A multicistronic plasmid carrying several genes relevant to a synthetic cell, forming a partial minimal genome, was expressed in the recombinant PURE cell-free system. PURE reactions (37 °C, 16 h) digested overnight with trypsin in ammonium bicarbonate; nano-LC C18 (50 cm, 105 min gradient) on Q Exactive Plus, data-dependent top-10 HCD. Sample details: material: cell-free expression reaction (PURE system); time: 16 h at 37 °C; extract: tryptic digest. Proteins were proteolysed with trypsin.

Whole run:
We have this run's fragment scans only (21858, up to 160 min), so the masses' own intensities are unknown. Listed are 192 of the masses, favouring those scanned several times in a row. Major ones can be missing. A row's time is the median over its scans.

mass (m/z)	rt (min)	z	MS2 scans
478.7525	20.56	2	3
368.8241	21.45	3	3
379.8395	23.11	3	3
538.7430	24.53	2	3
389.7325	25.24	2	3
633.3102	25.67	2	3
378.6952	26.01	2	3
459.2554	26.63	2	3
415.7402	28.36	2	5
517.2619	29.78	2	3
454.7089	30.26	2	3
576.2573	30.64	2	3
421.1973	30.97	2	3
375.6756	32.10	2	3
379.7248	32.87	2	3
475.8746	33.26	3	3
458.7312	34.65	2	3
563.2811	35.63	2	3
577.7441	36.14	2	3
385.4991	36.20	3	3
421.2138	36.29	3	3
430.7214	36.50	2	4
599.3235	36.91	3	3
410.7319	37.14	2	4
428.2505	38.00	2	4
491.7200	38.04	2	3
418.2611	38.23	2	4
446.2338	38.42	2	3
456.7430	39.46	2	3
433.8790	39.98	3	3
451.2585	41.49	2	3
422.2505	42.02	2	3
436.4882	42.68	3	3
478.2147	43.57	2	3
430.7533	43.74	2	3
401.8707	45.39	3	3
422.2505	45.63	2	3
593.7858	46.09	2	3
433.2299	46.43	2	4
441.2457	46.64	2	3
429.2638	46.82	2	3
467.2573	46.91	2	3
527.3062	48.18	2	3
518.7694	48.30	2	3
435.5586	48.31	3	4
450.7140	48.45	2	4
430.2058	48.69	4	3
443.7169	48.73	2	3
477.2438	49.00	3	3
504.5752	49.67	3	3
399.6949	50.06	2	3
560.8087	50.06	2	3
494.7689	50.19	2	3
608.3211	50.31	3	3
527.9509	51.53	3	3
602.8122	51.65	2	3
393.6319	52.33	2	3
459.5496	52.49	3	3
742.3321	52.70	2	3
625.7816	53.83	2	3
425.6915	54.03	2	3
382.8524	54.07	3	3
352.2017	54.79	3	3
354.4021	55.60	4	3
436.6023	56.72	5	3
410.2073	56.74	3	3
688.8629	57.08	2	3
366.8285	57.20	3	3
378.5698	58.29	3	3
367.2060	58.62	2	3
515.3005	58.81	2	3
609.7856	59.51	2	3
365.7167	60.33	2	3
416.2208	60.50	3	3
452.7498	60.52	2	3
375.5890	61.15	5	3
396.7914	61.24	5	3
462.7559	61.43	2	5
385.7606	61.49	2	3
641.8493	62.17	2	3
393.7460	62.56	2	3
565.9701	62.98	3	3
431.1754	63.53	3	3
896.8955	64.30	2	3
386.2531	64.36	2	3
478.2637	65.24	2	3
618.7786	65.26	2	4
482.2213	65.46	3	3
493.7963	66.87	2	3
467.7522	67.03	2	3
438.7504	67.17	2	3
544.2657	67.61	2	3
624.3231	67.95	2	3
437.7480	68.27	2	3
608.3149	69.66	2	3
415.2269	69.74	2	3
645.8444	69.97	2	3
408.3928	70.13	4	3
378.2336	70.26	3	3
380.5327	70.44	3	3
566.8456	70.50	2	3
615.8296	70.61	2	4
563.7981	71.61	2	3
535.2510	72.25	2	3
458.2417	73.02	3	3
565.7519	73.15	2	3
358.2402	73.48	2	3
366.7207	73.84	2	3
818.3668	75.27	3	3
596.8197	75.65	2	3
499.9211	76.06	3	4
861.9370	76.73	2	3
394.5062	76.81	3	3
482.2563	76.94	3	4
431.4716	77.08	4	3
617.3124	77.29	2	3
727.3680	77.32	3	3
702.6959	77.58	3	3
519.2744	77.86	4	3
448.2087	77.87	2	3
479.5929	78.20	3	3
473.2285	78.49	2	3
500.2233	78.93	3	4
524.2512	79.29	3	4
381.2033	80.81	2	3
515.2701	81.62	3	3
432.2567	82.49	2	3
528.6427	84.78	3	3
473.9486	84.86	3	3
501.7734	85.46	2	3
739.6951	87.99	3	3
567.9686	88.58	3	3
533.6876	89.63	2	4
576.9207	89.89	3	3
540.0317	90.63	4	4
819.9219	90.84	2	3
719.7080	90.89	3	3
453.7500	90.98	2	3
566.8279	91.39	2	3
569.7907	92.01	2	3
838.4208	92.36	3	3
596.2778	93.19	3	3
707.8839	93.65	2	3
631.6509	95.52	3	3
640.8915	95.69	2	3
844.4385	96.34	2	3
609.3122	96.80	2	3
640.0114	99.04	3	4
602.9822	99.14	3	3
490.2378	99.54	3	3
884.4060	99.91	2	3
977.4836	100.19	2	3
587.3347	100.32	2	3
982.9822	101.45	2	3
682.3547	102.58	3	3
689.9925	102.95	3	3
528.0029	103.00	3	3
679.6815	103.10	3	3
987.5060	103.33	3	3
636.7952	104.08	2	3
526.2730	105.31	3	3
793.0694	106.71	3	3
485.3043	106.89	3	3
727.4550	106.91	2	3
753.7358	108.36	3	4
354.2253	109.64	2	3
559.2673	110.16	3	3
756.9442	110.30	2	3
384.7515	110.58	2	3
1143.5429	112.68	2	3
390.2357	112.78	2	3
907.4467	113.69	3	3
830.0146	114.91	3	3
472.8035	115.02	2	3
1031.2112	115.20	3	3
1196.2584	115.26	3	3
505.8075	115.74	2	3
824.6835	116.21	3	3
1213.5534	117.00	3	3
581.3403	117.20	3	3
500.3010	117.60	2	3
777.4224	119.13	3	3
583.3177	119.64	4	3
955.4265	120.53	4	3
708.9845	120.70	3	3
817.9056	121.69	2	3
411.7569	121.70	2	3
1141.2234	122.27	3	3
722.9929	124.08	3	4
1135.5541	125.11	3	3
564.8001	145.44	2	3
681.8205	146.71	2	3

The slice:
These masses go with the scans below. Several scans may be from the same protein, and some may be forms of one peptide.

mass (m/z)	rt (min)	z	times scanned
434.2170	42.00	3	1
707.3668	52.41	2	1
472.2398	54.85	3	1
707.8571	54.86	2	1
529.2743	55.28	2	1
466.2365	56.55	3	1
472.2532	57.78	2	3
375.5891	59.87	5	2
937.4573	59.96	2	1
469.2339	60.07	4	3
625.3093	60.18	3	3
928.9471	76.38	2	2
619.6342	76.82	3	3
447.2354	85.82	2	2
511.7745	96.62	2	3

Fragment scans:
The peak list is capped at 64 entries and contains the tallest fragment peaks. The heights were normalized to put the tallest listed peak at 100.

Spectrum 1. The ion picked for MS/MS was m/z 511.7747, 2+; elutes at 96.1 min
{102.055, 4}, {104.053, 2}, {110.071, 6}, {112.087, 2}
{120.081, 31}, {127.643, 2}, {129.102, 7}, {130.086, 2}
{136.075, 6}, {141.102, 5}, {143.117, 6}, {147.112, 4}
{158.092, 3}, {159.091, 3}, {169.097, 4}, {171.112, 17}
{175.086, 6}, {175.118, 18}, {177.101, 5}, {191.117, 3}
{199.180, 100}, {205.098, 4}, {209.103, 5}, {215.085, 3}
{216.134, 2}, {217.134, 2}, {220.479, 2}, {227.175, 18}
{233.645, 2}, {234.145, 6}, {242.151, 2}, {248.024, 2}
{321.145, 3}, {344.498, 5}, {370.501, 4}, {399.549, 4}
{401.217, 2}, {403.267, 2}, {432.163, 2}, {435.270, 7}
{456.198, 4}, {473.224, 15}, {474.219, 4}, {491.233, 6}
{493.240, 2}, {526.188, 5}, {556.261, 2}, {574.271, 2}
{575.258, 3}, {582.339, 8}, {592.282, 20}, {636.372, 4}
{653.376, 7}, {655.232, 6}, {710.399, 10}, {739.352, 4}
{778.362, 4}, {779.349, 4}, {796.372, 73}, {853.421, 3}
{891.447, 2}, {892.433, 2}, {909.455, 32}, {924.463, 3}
Fragment ions: 112.087: R-NH3 immonium, 120.081: F immonium, 143.117: internal-LG-CO, 158.092: y1-NH3, 159.091: W immonium, 171.112: internal-LG, 175.118: y1, 177.101: internal-GF-CO, 199.180: a2, 205.098: internal-GF, 227.175: b2, 473.224: y3-H2O, 491.233: y3, 574.271: y4-H2O, 575.258: y4-NH3, 592.282: y4, 739.352: y5, 778.362: y6-H2O, 779.349: y6-NH3, 796.372: y6, 891.447: y7-H2O, 892.433: y7-NH3, 909.455: y7
Peptide candidates: {"ILGFTW(ox)NR": 0.75, "something else": 0.25}
From: Glycerol-3-phosphate acyltransferase (plsB, P0A7A7, Escherichia coli), if the peptide is right

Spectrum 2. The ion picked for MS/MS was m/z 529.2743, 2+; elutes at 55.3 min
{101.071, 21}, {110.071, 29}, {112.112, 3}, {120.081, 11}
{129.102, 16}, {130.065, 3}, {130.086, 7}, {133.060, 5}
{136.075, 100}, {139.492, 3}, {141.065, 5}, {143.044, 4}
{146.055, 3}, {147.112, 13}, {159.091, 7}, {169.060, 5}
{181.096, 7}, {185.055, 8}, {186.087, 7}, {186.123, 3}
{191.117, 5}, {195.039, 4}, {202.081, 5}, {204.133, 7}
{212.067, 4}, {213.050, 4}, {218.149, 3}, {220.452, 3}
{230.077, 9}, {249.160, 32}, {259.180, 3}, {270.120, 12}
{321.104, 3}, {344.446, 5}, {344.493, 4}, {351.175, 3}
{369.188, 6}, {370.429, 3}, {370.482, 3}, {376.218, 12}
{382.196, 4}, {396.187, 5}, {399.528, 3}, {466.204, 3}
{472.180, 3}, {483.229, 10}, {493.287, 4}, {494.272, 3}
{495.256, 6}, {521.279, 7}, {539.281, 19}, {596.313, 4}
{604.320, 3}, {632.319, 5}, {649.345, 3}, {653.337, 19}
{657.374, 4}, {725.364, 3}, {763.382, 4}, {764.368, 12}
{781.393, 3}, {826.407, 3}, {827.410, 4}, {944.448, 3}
Fragment ions: 101.071: Q immonium, 110.071: H immonium, 133.060: y1, 136.075: Y immonium, 186.087: internal-QG, 249.160: a2, 270.120: y2, 351.175: y3-H2O, 369.188: y3, 466.204: y4-NH3, 483.229: y4, 596.313: y5, 653.337: y6, 764.368: y7-NH3, 781.393: y7, 944.448: y8
Peptide candidates: {"LYQGINVHN": 0.99}
From: Glycerol-3-phosphate acyltransferase (plsB, P0A7A7, Escherichia coli)

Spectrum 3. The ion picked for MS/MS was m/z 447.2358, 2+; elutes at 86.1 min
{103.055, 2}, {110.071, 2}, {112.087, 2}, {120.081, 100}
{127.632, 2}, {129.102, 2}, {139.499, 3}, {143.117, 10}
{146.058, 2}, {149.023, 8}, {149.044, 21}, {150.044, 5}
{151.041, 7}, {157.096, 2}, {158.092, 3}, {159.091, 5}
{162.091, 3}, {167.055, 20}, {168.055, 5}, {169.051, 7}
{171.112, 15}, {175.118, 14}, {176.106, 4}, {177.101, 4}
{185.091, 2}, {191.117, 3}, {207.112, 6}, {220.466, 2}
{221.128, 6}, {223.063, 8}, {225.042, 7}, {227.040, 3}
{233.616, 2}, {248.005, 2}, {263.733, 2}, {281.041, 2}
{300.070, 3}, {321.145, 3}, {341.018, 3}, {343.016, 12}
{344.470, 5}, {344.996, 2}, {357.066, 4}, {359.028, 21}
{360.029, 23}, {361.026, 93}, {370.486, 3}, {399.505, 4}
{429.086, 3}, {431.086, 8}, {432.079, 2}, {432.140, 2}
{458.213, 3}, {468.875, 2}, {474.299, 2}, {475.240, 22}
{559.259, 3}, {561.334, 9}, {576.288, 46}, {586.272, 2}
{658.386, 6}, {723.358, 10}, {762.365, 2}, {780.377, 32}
Fragment ions: 112.087: R-NH3 immonium, 120.081: F immonium, 143.117: a2, 158.092: y1-NH3, 159.091: W immonium, 171.112: b2, 175.118: y1, 458.213: y3-NH3, 475.240: y3, 559.259: y4-NH3, 576.288: y4, 723.358: y5, 762.365: y6-H2O, 780.377: y6
Peptide candidates: {"LGFTWNR": 0.99}
From: Glycerol-3-phosphate acyltransferase (plsB, P0A7A7, Escherichia coli)

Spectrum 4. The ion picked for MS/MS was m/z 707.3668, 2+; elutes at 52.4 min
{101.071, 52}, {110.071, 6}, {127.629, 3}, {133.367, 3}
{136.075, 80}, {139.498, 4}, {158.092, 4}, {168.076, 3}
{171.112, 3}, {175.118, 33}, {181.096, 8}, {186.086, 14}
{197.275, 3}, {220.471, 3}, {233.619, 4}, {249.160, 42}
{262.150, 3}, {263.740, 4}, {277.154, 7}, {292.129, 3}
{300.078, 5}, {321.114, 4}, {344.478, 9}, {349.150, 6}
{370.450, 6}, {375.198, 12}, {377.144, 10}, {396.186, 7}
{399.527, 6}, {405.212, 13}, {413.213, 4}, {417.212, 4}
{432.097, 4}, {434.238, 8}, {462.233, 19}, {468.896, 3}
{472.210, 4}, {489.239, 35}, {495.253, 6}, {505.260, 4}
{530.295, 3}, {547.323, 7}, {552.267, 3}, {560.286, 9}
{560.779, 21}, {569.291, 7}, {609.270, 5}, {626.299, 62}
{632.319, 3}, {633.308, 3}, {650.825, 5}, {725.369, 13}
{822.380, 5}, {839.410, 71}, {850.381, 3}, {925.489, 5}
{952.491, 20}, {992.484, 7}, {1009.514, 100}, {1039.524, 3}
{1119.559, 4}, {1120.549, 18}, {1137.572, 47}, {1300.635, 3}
Relative to scan 2, the neutral mass is about 356.18 Da heavier. Shifted by that mass: that scan's y1 to 489.239 (y4 here), y2 to 626.299 (y5 here), y3 to 725.369 (y6 here), y4 to 839.410 (y7 here), y5 to 952.491 (y8 here).
Fragment ions: 101.071: Q immonium, 110.071: H immonium, 136.075: Y immonium, 158.092: y1-NH3, 171.112: internal-GI, 175.118: y1, 186.086: internal-QG, 249.160: a2, 277.154: b2, 292.129: internal-YQ, 349.150: internal-YQG, 375.198: y3, 405.212: b3, 413.213: internal-QGIN, 434.238: a4, 462.233: b4, 472.210: y4-NH3, 489.239: y4, 505.260: y9 2+, 560.286: y10-H2O 2+, 560.779: y10-NH3 2+, 569.291: y10 2+, 609.270: y5-NH3, 626.299: y5, 650.825: y11 2+, 725.369: y6, 822.380: y7-NH3, 839.410: y7, 925.489: b8, 952.491: y8, 992.484: y9-NH3, 1009.514: y9, 1039.524: b9, 1119.559: y10-H2O, 1120.549: y10-NH3, 1137.572: y10, 1300.635: y11
Peptide candidates: {"LYQGINVHNAER": 0.99}
From: Glycerol-3-phosphate acyltransferase (plsB, P0A7A7, Escherichia coli)

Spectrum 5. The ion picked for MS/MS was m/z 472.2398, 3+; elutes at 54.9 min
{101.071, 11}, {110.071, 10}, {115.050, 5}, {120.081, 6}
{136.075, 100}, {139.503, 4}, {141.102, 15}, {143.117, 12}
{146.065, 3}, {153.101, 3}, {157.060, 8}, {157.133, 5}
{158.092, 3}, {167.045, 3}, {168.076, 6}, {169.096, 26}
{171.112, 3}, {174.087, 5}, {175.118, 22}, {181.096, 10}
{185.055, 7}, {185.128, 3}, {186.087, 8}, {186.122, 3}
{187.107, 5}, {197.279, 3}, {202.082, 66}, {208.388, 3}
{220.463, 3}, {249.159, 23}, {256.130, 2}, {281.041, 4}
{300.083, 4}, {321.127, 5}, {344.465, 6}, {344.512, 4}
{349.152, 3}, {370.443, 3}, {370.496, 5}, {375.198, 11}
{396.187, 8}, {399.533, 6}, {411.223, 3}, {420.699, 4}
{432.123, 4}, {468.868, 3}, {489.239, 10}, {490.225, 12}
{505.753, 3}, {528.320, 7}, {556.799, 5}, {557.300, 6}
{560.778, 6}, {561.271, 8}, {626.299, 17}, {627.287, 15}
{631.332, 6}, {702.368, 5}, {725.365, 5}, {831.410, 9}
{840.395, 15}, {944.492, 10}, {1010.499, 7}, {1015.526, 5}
Against scan 4, the neutral mass is about 0.98 Da heavier. The peaks in common include scan 4's y1, y3, y4, y5 and y6. Moved by the same mass, divided by the ion's charge: scan 4's y7 to 840.395, y9 to 1010.499, y9 2+ to 505.753.
Fragment ions: 101.071: Q immonium, 110.071: H immonium, 136.075: Y immonium, 143.117: internal-GI-CO, 158.092: y1-NH3, 171.112: internal-GI, 175.118: y1, 186.087: internal-QG, 249.159: a2, 349.152: internal-YQG, 375.198: y3, 420.699: y7 2+, 489.239: y4, 505.753: y9 2+, 557.300: b5-H2O, 560.778: y10-H2O 2+, 561.271: y10-NH3 2+, 626.299: y5, 725.365: y6, 840.395: y7, 1010.499: y9
Peptide candidates: {"LYQGIN(deam)VHNAER": 0.90, "LYQGINVHN(deam)AER": 0.10}
From: Glycerol-3-phosphate acyltransferase (plsB, P0A7A7, Escherichia coli)

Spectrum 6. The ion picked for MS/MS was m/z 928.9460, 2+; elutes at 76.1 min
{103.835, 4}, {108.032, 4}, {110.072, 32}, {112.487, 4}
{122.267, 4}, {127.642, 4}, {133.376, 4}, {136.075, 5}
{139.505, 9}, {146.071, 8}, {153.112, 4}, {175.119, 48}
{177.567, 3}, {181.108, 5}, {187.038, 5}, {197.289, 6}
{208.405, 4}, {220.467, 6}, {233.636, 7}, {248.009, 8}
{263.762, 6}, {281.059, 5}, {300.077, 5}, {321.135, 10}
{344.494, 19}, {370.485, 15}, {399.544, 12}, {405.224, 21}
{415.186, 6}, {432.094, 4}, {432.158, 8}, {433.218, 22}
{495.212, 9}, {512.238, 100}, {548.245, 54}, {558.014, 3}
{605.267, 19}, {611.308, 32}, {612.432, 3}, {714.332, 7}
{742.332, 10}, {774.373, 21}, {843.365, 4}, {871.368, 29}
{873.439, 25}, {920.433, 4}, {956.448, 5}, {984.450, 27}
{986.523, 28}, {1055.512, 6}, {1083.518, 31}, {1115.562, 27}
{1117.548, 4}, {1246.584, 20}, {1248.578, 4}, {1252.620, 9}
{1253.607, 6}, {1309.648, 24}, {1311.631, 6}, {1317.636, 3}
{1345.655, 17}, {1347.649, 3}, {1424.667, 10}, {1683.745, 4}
Fragment ions: 110.072: H immonium, 136.075: Y immonium, 175.119: y1, 405.224: a4, 415.186: y3, 433.218: b4, 495.212: y4-NH3, 512.238: y4, 548.245: b5, 605.267: b6, 611.308: y5, 714.332: a7, 742.332: b7, 774.373: y6, 871.368: b8, 873.439: y7, 920.433: precursor-NH3 2+, 984.450: b9, 986.523: y8, 1083.518: b10, 1115.562: y9, 1246.584: b11, 1252.620: y10, 1309.648: y11, 1345.655: b12, 1424.667: y12
Peptide candidates: {"(pyro)-QLAHDGHELVYVPCHR": 0.99}
From: Glycerol-3-phosphate acyltransferase (plsB, P0A7A7, Escherichia coli)

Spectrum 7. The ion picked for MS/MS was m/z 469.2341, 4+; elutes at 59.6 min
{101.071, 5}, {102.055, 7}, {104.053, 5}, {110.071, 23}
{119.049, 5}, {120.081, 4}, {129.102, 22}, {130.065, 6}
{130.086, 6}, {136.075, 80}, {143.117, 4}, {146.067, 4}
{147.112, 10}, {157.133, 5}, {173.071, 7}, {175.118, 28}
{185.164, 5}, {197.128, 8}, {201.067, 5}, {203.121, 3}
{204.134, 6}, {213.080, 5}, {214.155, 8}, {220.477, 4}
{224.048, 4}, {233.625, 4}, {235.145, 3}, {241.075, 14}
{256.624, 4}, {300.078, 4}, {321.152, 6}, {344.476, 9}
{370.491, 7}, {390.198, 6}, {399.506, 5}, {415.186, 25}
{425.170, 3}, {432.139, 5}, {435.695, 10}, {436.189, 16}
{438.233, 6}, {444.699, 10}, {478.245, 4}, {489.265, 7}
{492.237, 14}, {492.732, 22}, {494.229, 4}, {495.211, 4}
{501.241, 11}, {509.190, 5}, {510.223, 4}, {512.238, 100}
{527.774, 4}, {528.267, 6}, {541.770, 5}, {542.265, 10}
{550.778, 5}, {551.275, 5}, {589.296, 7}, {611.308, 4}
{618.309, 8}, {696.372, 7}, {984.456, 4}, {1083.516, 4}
Against scan 6, the neutral mass is about 17.03 Da heavier. Shared peaks include that scan's y1, y3, y4 and y5.
Fragment ions: 101.071: a1, 102.055: E immonium, 110.071: H immonium, 136.075: Y immonium, 175.118: y1, 197.128: internal-VP, 201.067: internal-PC, 213.080: internal-CH-CO, 214.155: a2, 241.075: internal-CH, 256.624: y4 2+, 415.186: y3, 435.695: b8-H2O 2+, 436.189: b8-NH3 2+, 444.699: b8 2+, 492.237: b9-H2O 2+, 492.732: b9-NH3 2+, 494.229: y4-H2O, 495.211: y4-NH3, 501.241: b9 2+, 512.238: y4, 541.770: b10-H2O 2+, 542.265: b10-NH3 2+, 550.778: b10 2+, 551.275: b10 2+ isotope, 611.308: y5, 618.309: y10-NH3 2+, 984.456: b9-NH3, 1083.516: b10-NH3
Peptide candidates: {"QLAHDGHELVYVPCHR": 0.90}
From: Glycerol-3-phosphate acyltransferase (plsB, P0A7A7, Escherichia coli)

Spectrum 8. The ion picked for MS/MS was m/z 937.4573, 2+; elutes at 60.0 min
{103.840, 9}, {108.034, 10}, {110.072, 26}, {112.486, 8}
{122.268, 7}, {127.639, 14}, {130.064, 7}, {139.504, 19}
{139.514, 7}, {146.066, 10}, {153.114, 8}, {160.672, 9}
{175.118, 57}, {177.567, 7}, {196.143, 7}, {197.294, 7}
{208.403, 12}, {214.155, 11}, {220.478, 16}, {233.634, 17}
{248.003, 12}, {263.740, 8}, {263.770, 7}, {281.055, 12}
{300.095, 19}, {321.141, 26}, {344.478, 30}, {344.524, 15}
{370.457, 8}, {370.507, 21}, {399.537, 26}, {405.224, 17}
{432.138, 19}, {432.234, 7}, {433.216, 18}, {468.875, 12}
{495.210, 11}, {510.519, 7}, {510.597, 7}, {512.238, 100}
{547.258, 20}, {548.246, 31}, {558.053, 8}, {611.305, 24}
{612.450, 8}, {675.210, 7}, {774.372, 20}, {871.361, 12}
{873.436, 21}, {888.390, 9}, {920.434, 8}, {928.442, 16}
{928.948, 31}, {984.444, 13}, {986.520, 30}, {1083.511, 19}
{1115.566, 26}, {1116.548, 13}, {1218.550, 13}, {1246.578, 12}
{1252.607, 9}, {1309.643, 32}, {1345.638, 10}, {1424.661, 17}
The same neutral mass as scan 7, at another charge and at about the same time. Shared peaks include scan 7's y1, y4 and y5.
Fragment ions: 110.072: H immonium, 175.118: y1, 214.155: a2, 432.234: b4-H2O, 433.216: b4-NH3, 495.210: y4-NH3, 512.238: y4, 547.258: b5-H2O, 548.246: b5-NH3, 611.305: y5, 774.372: y6, 871.361: b8-NH3, 873.436: y7, 888.390: b8, 928.442: precursor-H2O 2+, 928.948: precursor-NH3 2+, 984.444: b9-NH3, 986.520: y8, 1083.511: b10-NH3, 1115.566: y9, 1246.578: b11-NH3, 1309.643: y11, 1345.638: b12-NH3, 1424.661: y12
Peptide candidates: {"QLAHDGHELVYVPCHR": 0.99}
From: Glycerol-3-phosphate acyltransferase (plsB, P0A7A7, Escherichia coli)

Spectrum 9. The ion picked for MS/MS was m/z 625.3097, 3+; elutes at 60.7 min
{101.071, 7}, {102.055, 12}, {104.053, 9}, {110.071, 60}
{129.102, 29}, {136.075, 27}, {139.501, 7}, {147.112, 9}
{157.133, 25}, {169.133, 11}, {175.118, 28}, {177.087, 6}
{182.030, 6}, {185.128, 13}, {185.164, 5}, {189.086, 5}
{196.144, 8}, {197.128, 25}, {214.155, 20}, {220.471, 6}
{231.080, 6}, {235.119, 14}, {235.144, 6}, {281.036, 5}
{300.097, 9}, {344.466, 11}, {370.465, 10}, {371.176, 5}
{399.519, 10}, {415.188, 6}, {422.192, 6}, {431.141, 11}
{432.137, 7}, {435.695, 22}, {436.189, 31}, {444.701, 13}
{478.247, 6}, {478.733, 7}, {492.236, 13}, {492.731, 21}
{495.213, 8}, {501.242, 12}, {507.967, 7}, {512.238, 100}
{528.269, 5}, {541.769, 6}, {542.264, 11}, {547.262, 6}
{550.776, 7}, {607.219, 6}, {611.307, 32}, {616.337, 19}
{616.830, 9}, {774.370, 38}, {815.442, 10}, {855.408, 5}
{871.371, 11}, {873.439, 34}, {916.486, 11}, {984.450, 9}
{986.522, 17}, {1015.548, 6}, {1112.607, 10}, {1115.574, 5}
The same neutral mass as scan 7, at another charge. The peaks in common include that scan's b8 2+, b9 2+, b10 2+, y1, y3, y4 and y5.
Fragment ions: 101.071: a1, 102.055: E immonium, 110.071: H immonium, 136.075: Y immonium, 157.133: internal-LA-CO, 169.133: internal-VP-CO, 175.118: y1, 185.128: internal-LA, 197.128: internal-VP, 214.155: a2, 371.176: b7-H2O 2+, 415.188: y3, 435.695: b8-H2O 2+, 436.189: b8-NH3 2+, 444.701: b8 2+, 492.236: b9-H2O 2+, 492.731: b9-NH3 2+, 495.213: y4-NH3, 501.242: b9 2+, 512.238: y4, 541.769: b10-H2O 2+, 542.264: b10-NH3 2+, 547.262: b5-H2O, 550.776: b10 2+, 611.307: y5, 774.370: y6, 871.371: b8-NH3, 873.439: y7, 984.450: b9-NH3, 986.522: y8, 1115.574: y9
Peptide candidates: {"QLAHDGHELVYVPCHR": 0.99}
From: Glycerol-3-phosphate acyltransferase (plsB, P0A7A7, Escherichia coli)

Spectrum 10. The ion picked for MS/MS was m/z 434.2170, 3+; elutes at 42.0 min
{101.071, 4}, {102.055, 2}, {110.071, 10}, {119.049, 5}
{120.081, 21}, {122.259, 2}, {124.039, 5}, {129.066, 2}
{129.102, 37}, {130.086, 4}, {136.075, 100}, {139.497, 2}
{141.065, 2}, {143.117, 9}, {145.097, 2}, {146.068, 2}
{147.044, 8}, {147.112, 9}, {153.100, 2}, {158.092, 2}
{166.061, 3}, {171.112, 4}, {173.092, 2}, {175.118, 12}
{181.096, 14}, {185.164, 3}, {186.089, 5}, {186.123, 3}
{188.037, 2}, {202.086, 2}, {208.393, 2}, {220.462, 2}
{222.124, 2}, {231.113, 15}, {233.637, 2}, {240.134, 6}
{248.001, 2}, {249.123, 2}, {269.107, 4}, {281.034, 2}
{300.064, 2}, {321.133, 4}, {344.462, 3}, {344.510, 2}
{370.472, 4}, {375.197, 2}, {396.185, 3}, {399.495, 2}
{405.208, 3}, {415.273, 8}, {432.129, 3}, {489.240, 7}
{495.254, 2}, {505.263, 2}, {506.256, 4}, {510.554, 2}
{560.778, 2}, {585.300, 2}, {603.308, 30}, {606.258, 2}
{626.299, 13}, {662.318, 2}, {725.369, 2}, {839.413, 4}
Relative to scan 4, this peptide measures about 113.09 Da lighter. Shared peaks include scan 4's y1, y3, y4, y5, y6, y7 and y9 2+.
Fragment ions: 101.071: Q immonium, 102.055: E immonium, 110.071: H immonium, 136.075: Y immonium, 158.092: y1-NH3, 175.118: y1, 375.197: y3, 489.240: y4, 505.263: y9 2+, 560.778: y10-NH3 2+, 626.299: y5, 725.369: y6, 839.413: y7
Peptide candidates: {"YQGINVHNAER": 0.95}
From: Glycerol-3-phosphate acyltransferase (plsB, P0A7A7, Escherichia coli)

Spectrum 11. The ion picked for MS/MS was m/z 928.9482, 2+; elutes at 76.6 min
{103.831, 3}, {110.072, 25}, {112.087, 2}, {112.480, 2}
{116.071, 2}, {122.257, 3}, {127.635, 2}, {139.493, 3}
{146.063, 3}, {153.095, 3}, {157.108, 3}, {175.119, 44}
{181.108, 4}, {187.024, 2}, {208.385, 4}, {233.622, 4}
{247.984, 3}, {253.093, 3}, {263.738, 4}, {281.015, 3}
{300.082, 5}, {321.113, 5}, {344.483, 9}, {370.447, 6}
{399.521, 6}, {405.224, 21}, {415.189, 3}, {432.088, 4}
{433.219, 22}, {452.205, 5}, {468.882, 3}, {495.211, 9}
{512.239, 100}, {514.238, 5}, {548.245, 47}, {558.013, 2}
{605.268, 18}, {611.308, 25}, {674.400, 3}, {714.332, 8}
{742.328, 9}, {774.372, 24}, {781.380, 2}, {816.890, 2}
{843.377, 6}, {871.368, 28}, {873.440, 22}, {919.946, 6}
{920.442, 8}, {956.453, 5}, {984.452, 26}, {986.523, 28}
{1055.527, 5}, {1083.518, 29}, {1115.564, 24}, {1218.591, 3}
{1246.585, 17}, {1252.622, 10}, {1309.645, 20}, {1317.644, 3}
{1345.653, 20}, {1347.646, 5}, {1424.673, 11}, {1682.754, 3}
Same precursor as scan 6. The peaks in common include scan 6's y5, y6, y7, y8, y9, y10, y11 and y12.
Fragment ions: 110.072: H immonium, 112.087: R-NH3 immonium, 157.108: y1-H2O, 175.119: y1, 253.093: internal-HD, 405.224: a4, 415.189: y3, 433.219: b4, 495.211: y4-NH3, 512.239: y4, 548.245: b5, 605.268: b6, 611.308: y5, 714.332: a7, 742.328: b7, 774.372: y6, 816.890: y14 2+, 843.377: a8, 871.368: b8, 873.440: y7, 919.946: precursor-H2O 2+, 920.442: precursor-H2O 2+ isotope, 956.453: a9, 984.452: b9, 986.523: y8, 1055.527: a10, 1083.518: b10, 1115.564: y9, 1218.591: a11, 1246.585: b11, 1252.622: y10, 1309.645: y11, 1345.653: b12, 1424.673: y12
Peptide candidates: {"(pyro)-QLAHDGHELVYVPCHR": 0.99}
From: Glycerol-3-phosphate acyltransferase (plsB, P0A7A7, Escherichia coli)

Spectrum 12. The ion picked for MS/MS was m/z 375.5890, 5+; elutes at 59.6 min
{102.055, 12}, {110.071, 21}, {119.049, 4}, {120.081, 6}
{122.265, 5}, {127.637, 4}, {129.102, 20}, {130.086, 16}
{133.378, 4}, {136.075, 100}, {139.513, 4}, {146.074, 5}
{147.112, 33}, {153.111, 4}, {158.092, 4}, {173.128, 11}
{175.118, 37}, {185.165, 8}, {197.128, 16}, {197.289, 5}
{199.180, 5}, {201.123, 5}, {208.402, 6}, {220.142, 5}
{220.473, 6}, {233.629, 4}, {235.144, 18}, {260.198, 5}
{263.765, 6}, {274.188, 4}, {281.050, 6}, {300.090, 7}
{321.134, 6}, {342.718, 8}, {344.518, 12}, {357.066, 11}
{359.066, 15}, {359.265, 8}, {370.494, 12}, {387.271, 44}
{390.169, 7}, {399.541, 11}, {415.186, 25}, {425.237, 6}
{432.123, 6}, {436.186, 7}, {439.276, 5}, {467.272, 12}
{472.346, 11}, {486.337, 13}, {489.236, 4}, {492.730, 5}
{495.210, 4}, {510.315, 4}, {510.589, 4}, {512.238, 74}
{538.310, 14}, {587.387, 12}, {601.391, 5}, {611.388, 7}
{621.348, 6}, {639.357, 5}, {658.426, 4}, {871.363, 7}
The same neutral mass as scan 7, in a different charge state and at about the same time. Recurring here: scan 7's y1, y3 and y4.
Fragment ions: 102.055: E immonium, 110.071: H immonium, 136.075: Y immonium, 158.092: y1-NH3, 175.118: y1, 415.186: y3, 436.186: b8-NH3 2+, 492.730: b9-NH3 2+, 495.210: y4-NH3, 512.238: y4, 871.363: b8-NH3
Peptide candidates: {"QLAHDGHELVYVPCHR": 0.60, "something else": 0.40}
From: Glycerol-3-phosphate acyltransferase (plsB, P0A7A7, Escherichia coli), if the peptide is right

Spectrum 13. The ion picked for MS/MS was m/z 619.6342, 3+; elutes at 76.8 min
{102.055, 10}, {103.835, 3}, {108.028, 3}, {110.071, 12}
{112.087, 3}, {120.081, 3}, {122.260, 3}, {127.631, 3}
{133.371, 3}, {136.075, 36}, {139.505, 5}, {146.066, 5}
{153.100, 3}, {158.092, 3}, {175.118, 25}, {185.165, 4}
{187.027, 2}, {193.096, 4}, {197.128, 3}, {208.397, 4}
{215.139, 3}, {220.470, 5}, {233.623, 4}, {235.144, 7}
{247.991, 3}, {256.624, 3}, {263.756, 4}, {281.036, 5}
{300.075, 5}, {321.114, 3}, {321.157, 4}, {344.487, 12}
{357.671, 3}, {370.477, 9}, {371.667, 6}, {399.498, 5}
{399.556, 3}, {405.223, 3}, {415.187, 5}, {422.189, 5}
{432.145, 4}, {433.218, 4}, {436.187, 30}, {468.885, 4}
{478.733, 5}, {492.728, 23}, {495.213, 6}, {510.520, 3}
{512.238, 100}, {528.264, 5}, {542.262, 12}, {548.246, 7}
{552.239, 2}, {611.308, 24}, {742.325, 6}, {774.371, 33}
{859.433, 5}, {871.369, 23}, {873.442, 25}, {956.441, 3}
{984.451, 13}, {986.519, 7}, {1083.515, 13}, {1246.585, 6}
The same neutral mass as scan 11, in a different charge state and at about the same time. The peaks in common include that scan's b11, y1, y3, y4, y5, y6, y7 and y8.
Fragment ions: 102.055: E immonium, 110.071: H immonium, 112.087: R-NH3 immonium, 136.075: Y immonium, 158.092: y1-NH3, 175.118: y1, 197.128: a2, 256.624: y4 2+, 371.667: b7 2+, 405.223: a4, 415.187: y3, 433.218: b4, 436.187: b8 2+, 492.728: b9 2+, 495.213: y4-NH3, 512.238: y4, 542.262: b10 2+, 548.246: b5, 611.308: y5, 742.325: b7, 774.371: y6, 871.369: b8, 873.442: y7, 984.451: b9, 986.519: y8, 1083.515: b10, 1246.585: b11
Peptide candidates: {"(pyro)-QLAHDGHELVYVPCHR": 0.99}
From: Glycerol-3-phosphate acyltransferase (plsB, P0A7A7, Escherichia coli)

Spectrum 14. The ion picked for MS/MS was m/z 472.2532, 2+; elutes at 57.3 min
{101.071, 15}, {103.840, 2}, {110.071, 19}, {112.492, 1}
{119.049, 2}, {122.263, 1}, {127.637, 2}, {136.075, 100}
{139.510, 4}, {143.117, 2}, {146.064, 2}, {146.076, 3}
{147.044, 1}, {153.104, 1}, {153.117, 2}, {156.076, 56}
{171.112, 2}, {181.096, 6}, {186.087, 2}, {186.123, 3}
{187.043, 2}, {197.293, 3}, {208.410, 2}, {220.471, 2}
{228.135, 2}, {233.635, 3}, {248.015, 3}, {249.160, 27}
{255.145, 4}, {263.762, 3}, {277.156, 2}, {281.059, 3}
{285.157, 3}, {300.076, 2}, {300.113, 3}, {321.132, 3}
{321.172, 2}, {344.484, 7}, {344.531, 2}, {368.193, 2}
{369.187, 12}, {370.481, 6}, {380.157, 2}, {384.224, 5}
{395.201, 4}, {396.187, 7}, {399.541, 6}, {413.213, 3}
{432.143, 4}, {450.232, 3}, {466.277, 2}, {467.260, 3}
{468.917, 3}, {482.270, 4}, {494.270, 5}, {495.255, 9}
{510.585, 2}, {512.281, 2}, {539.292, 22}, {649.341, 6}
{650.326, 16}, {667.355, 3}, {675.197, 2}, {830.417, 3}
Relative to scan 2, the neutral mass is about 114.04 Da lighter. Shifted by that mass: that scan's y2 to 156.076 (y1 here), y3 to 255.145 (y2 here), y4 to 369.187 (y3 here), y5 to 482.270 (y4 here), y6 to 539.292 (y5 here).
Fragment ions: 101.071: Q immonium, 110.071: H immonium, 136.075: Y immonium, 143.117: internal-GI-CO, 156.076: y1, 171.112: internal-GI, 186.087: internal-QG, 228.135: internal-IN, 249.160: a2, 255.145: y2, 277.156: b2, 285.157: internal-GIN, 369.187: y3, 384.224: internal-GINV, 413.213: internal-QGIN, 482.270: y4, 539.292: y5, 650.326: y6-NH3, 667.355: y6, 830.417: y7
Peptide candidates: {"LYQGINVH": 0.99}
From: Glycerol-3-phosphate acyltransferase (plsB, P0A7A7, Escherichia coli)

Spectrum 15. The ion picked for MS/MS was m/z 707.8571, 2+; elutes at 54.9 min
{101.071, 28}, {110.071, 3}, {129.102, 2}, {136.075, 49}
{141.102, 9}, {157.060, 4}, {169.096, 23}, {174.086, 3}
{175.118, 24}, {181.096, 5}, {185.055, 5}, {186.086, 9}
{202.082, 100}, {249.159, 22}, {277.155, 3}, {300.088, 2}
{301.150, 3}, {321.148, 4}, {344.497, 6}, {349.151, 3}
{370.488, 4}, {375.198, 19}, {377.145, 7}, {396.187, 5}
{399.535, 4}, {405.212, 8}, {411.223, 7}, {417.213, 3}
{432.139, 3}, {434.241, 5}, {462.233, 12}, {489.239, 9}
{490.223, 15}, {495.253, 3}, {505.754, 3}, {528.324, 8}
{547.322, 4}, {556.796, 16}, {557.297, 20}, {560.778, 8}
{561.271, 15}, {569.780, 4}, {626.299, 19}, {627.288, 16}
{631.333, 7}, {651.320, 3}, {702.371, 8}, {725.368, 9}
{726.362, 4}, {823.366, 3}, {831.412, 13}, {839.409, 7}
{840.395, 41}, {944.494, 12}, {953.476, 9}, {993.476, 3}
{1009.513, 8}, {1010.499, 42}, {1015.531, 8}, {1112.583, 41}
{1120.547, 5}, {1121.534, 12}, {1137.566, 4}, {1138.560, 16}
Same neutral mass as scan 5, at another charge and at about the same time. The peaks in common include that scan's y1, y3, y4, y5, y6, y7, y9 and y9 2+.
Fragment ions: 101.071: Q immonium, 110.071: H immonium, 136.075: Y immonium, 175.118: y1, 186.086: internal-QG, 249.159: a2, 277.155: b2, 349.151: internal-YQG, 375.198: y3, 405.212: b3, 434.241: a4, 462.233: b4, 489.239: y4, 505.754: y9 2+, 560.778: y10-H2O 2+, 561.271: y10-NH3 2+, 569.780: y10 2+, 626.299: y5, 651.320: y11 2+, 725.368: y6, 823.366: y7-NH3, 840.395: y7, 953.476: y8, 993.476: y9-NH3, 1010.499: y9, 1120.547: y10-H2O, 1121.534: y10-NH3, 1138.560: y10
Peptide candidates: {"LYQGIN(deam)VHNAER": 0.60, "LYQGINVHN(deam)AER": 0.35}
From: Glycerol-3-phosphate acyltransferase (plsB, P0A7A7, Escherichia coli)

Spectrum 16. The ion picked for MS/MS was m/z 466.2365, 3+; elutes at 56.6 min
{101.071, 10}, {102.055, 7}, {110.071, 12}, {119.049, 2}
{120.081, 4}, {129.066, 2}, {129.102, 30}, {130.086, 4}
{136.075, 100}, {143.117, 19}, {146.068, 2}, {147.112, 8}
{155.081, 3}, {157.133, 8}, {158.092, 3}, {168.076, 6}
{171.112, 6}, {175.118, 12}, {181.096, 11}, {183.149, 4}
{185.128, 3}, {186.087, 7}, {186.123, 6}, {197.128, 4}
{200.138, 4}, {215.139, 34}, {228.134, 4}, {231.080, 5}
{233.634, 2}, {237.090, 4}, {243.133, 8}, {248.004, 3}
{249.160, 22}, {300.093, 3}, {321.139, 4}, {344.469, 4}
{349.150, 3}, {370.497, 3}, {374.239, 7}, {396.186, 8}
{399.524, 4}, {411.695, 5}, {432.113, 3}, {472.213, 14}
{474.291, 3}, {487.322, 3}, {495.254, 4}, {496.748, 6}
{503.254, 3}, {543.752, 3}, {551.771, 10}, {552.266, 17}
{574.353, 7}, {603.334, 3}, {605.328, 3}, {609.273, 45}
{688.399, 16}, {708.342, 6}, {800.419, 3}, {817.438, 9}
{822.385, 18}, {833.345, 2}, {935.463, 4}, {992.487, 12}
Relative to scan 4, this peptide measures about 17.03 Da lighter. The peaks in common include scan 4's y1. Moved by the same mass: scan 4's y4 to 472.213, y5 to 609.273, y6 to 708.342, y7 to 822.385, y8 to 935.463.
Fragment ions: 101.071: Q immonium, 102.055: E immonium, 110.071: H immonium, 136.075: Y immonium, 143.117: internal-GI-CO, 158.092: y1-NH3, 171.112: internal-GI, 175.118: y1, 186.087: internal-QG, 200.138: internal-IN-CO, 228.134: internal-IN, 249.160: a2, 349.150: internal-YQG, 411.695: y7 2+, 472.213: y4, 496.748: y9 2+, 551.771: y10-H2O 2+, 552.266: y10-NH3 2+, 609.273: y5, 708.342: y6, 822.385: y7, 935.463: y8, 992.487: y9
Peptide candidates: {"LYQGINVHN(-nh3)AER": 0.70, "something else": 0.30}
From: Glycerol-3-phosphate acyltransferase (plsB, P0A7A7, Escherichia coli), if the peptide is right

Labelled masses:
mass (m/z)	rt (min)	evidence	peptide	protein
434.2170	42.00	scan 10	YQGINVHNAER	plsB
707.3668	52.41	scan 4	LYQGINVHNAER	plsB
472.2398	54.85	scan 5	LYQGIN(deam)VHNAER (site uncertain)	plsB
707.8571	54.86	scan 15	LYQGIN(deam)VHNAER (site uncertain)	plsB
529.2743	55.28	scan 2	LYQGINVHN	plsB
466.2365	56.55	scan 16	LYQGINVHN(-nh3)AER (uncertain)	plsB, if the peptide is right
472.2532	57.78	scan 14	LYQGINVH	plsB
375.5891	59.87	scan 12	QLAHDGHELVYVPCHR (uncertain)	plsB, if the peptide is right
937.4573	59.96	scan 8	QLAHDGHELVYVPCHR	plsB
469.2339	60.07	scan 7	QLAHDGHELVYVPCHR	plsB
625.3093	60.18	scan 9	QLAHDGHELVYVPCHR	plsB
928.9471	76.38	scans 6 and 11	(pyro)-QLAHDGHELVYVPCHR	plsB
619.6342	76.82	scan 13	(pyro)-QLAHDGHELVYVPCHR	plsB
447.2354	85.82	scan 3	LGFTWNR	plsB
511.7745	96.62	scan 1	ILGFTW(ox)NR (uncertain)	plsB, if the peptide is right

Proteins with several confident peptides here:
- Scans 2, 3, 4, 5, 6, 7, 8, 9, 10, 11, 13, 14 and 15: 6 peptides of Glycerol-3-phosphate acyltransferase (plsB, P0A7A7, Escherichia coli). These scans cover residues 271-289 and 292-307 of its 807 residues. Scans 1, 12 and 16 may belong here too.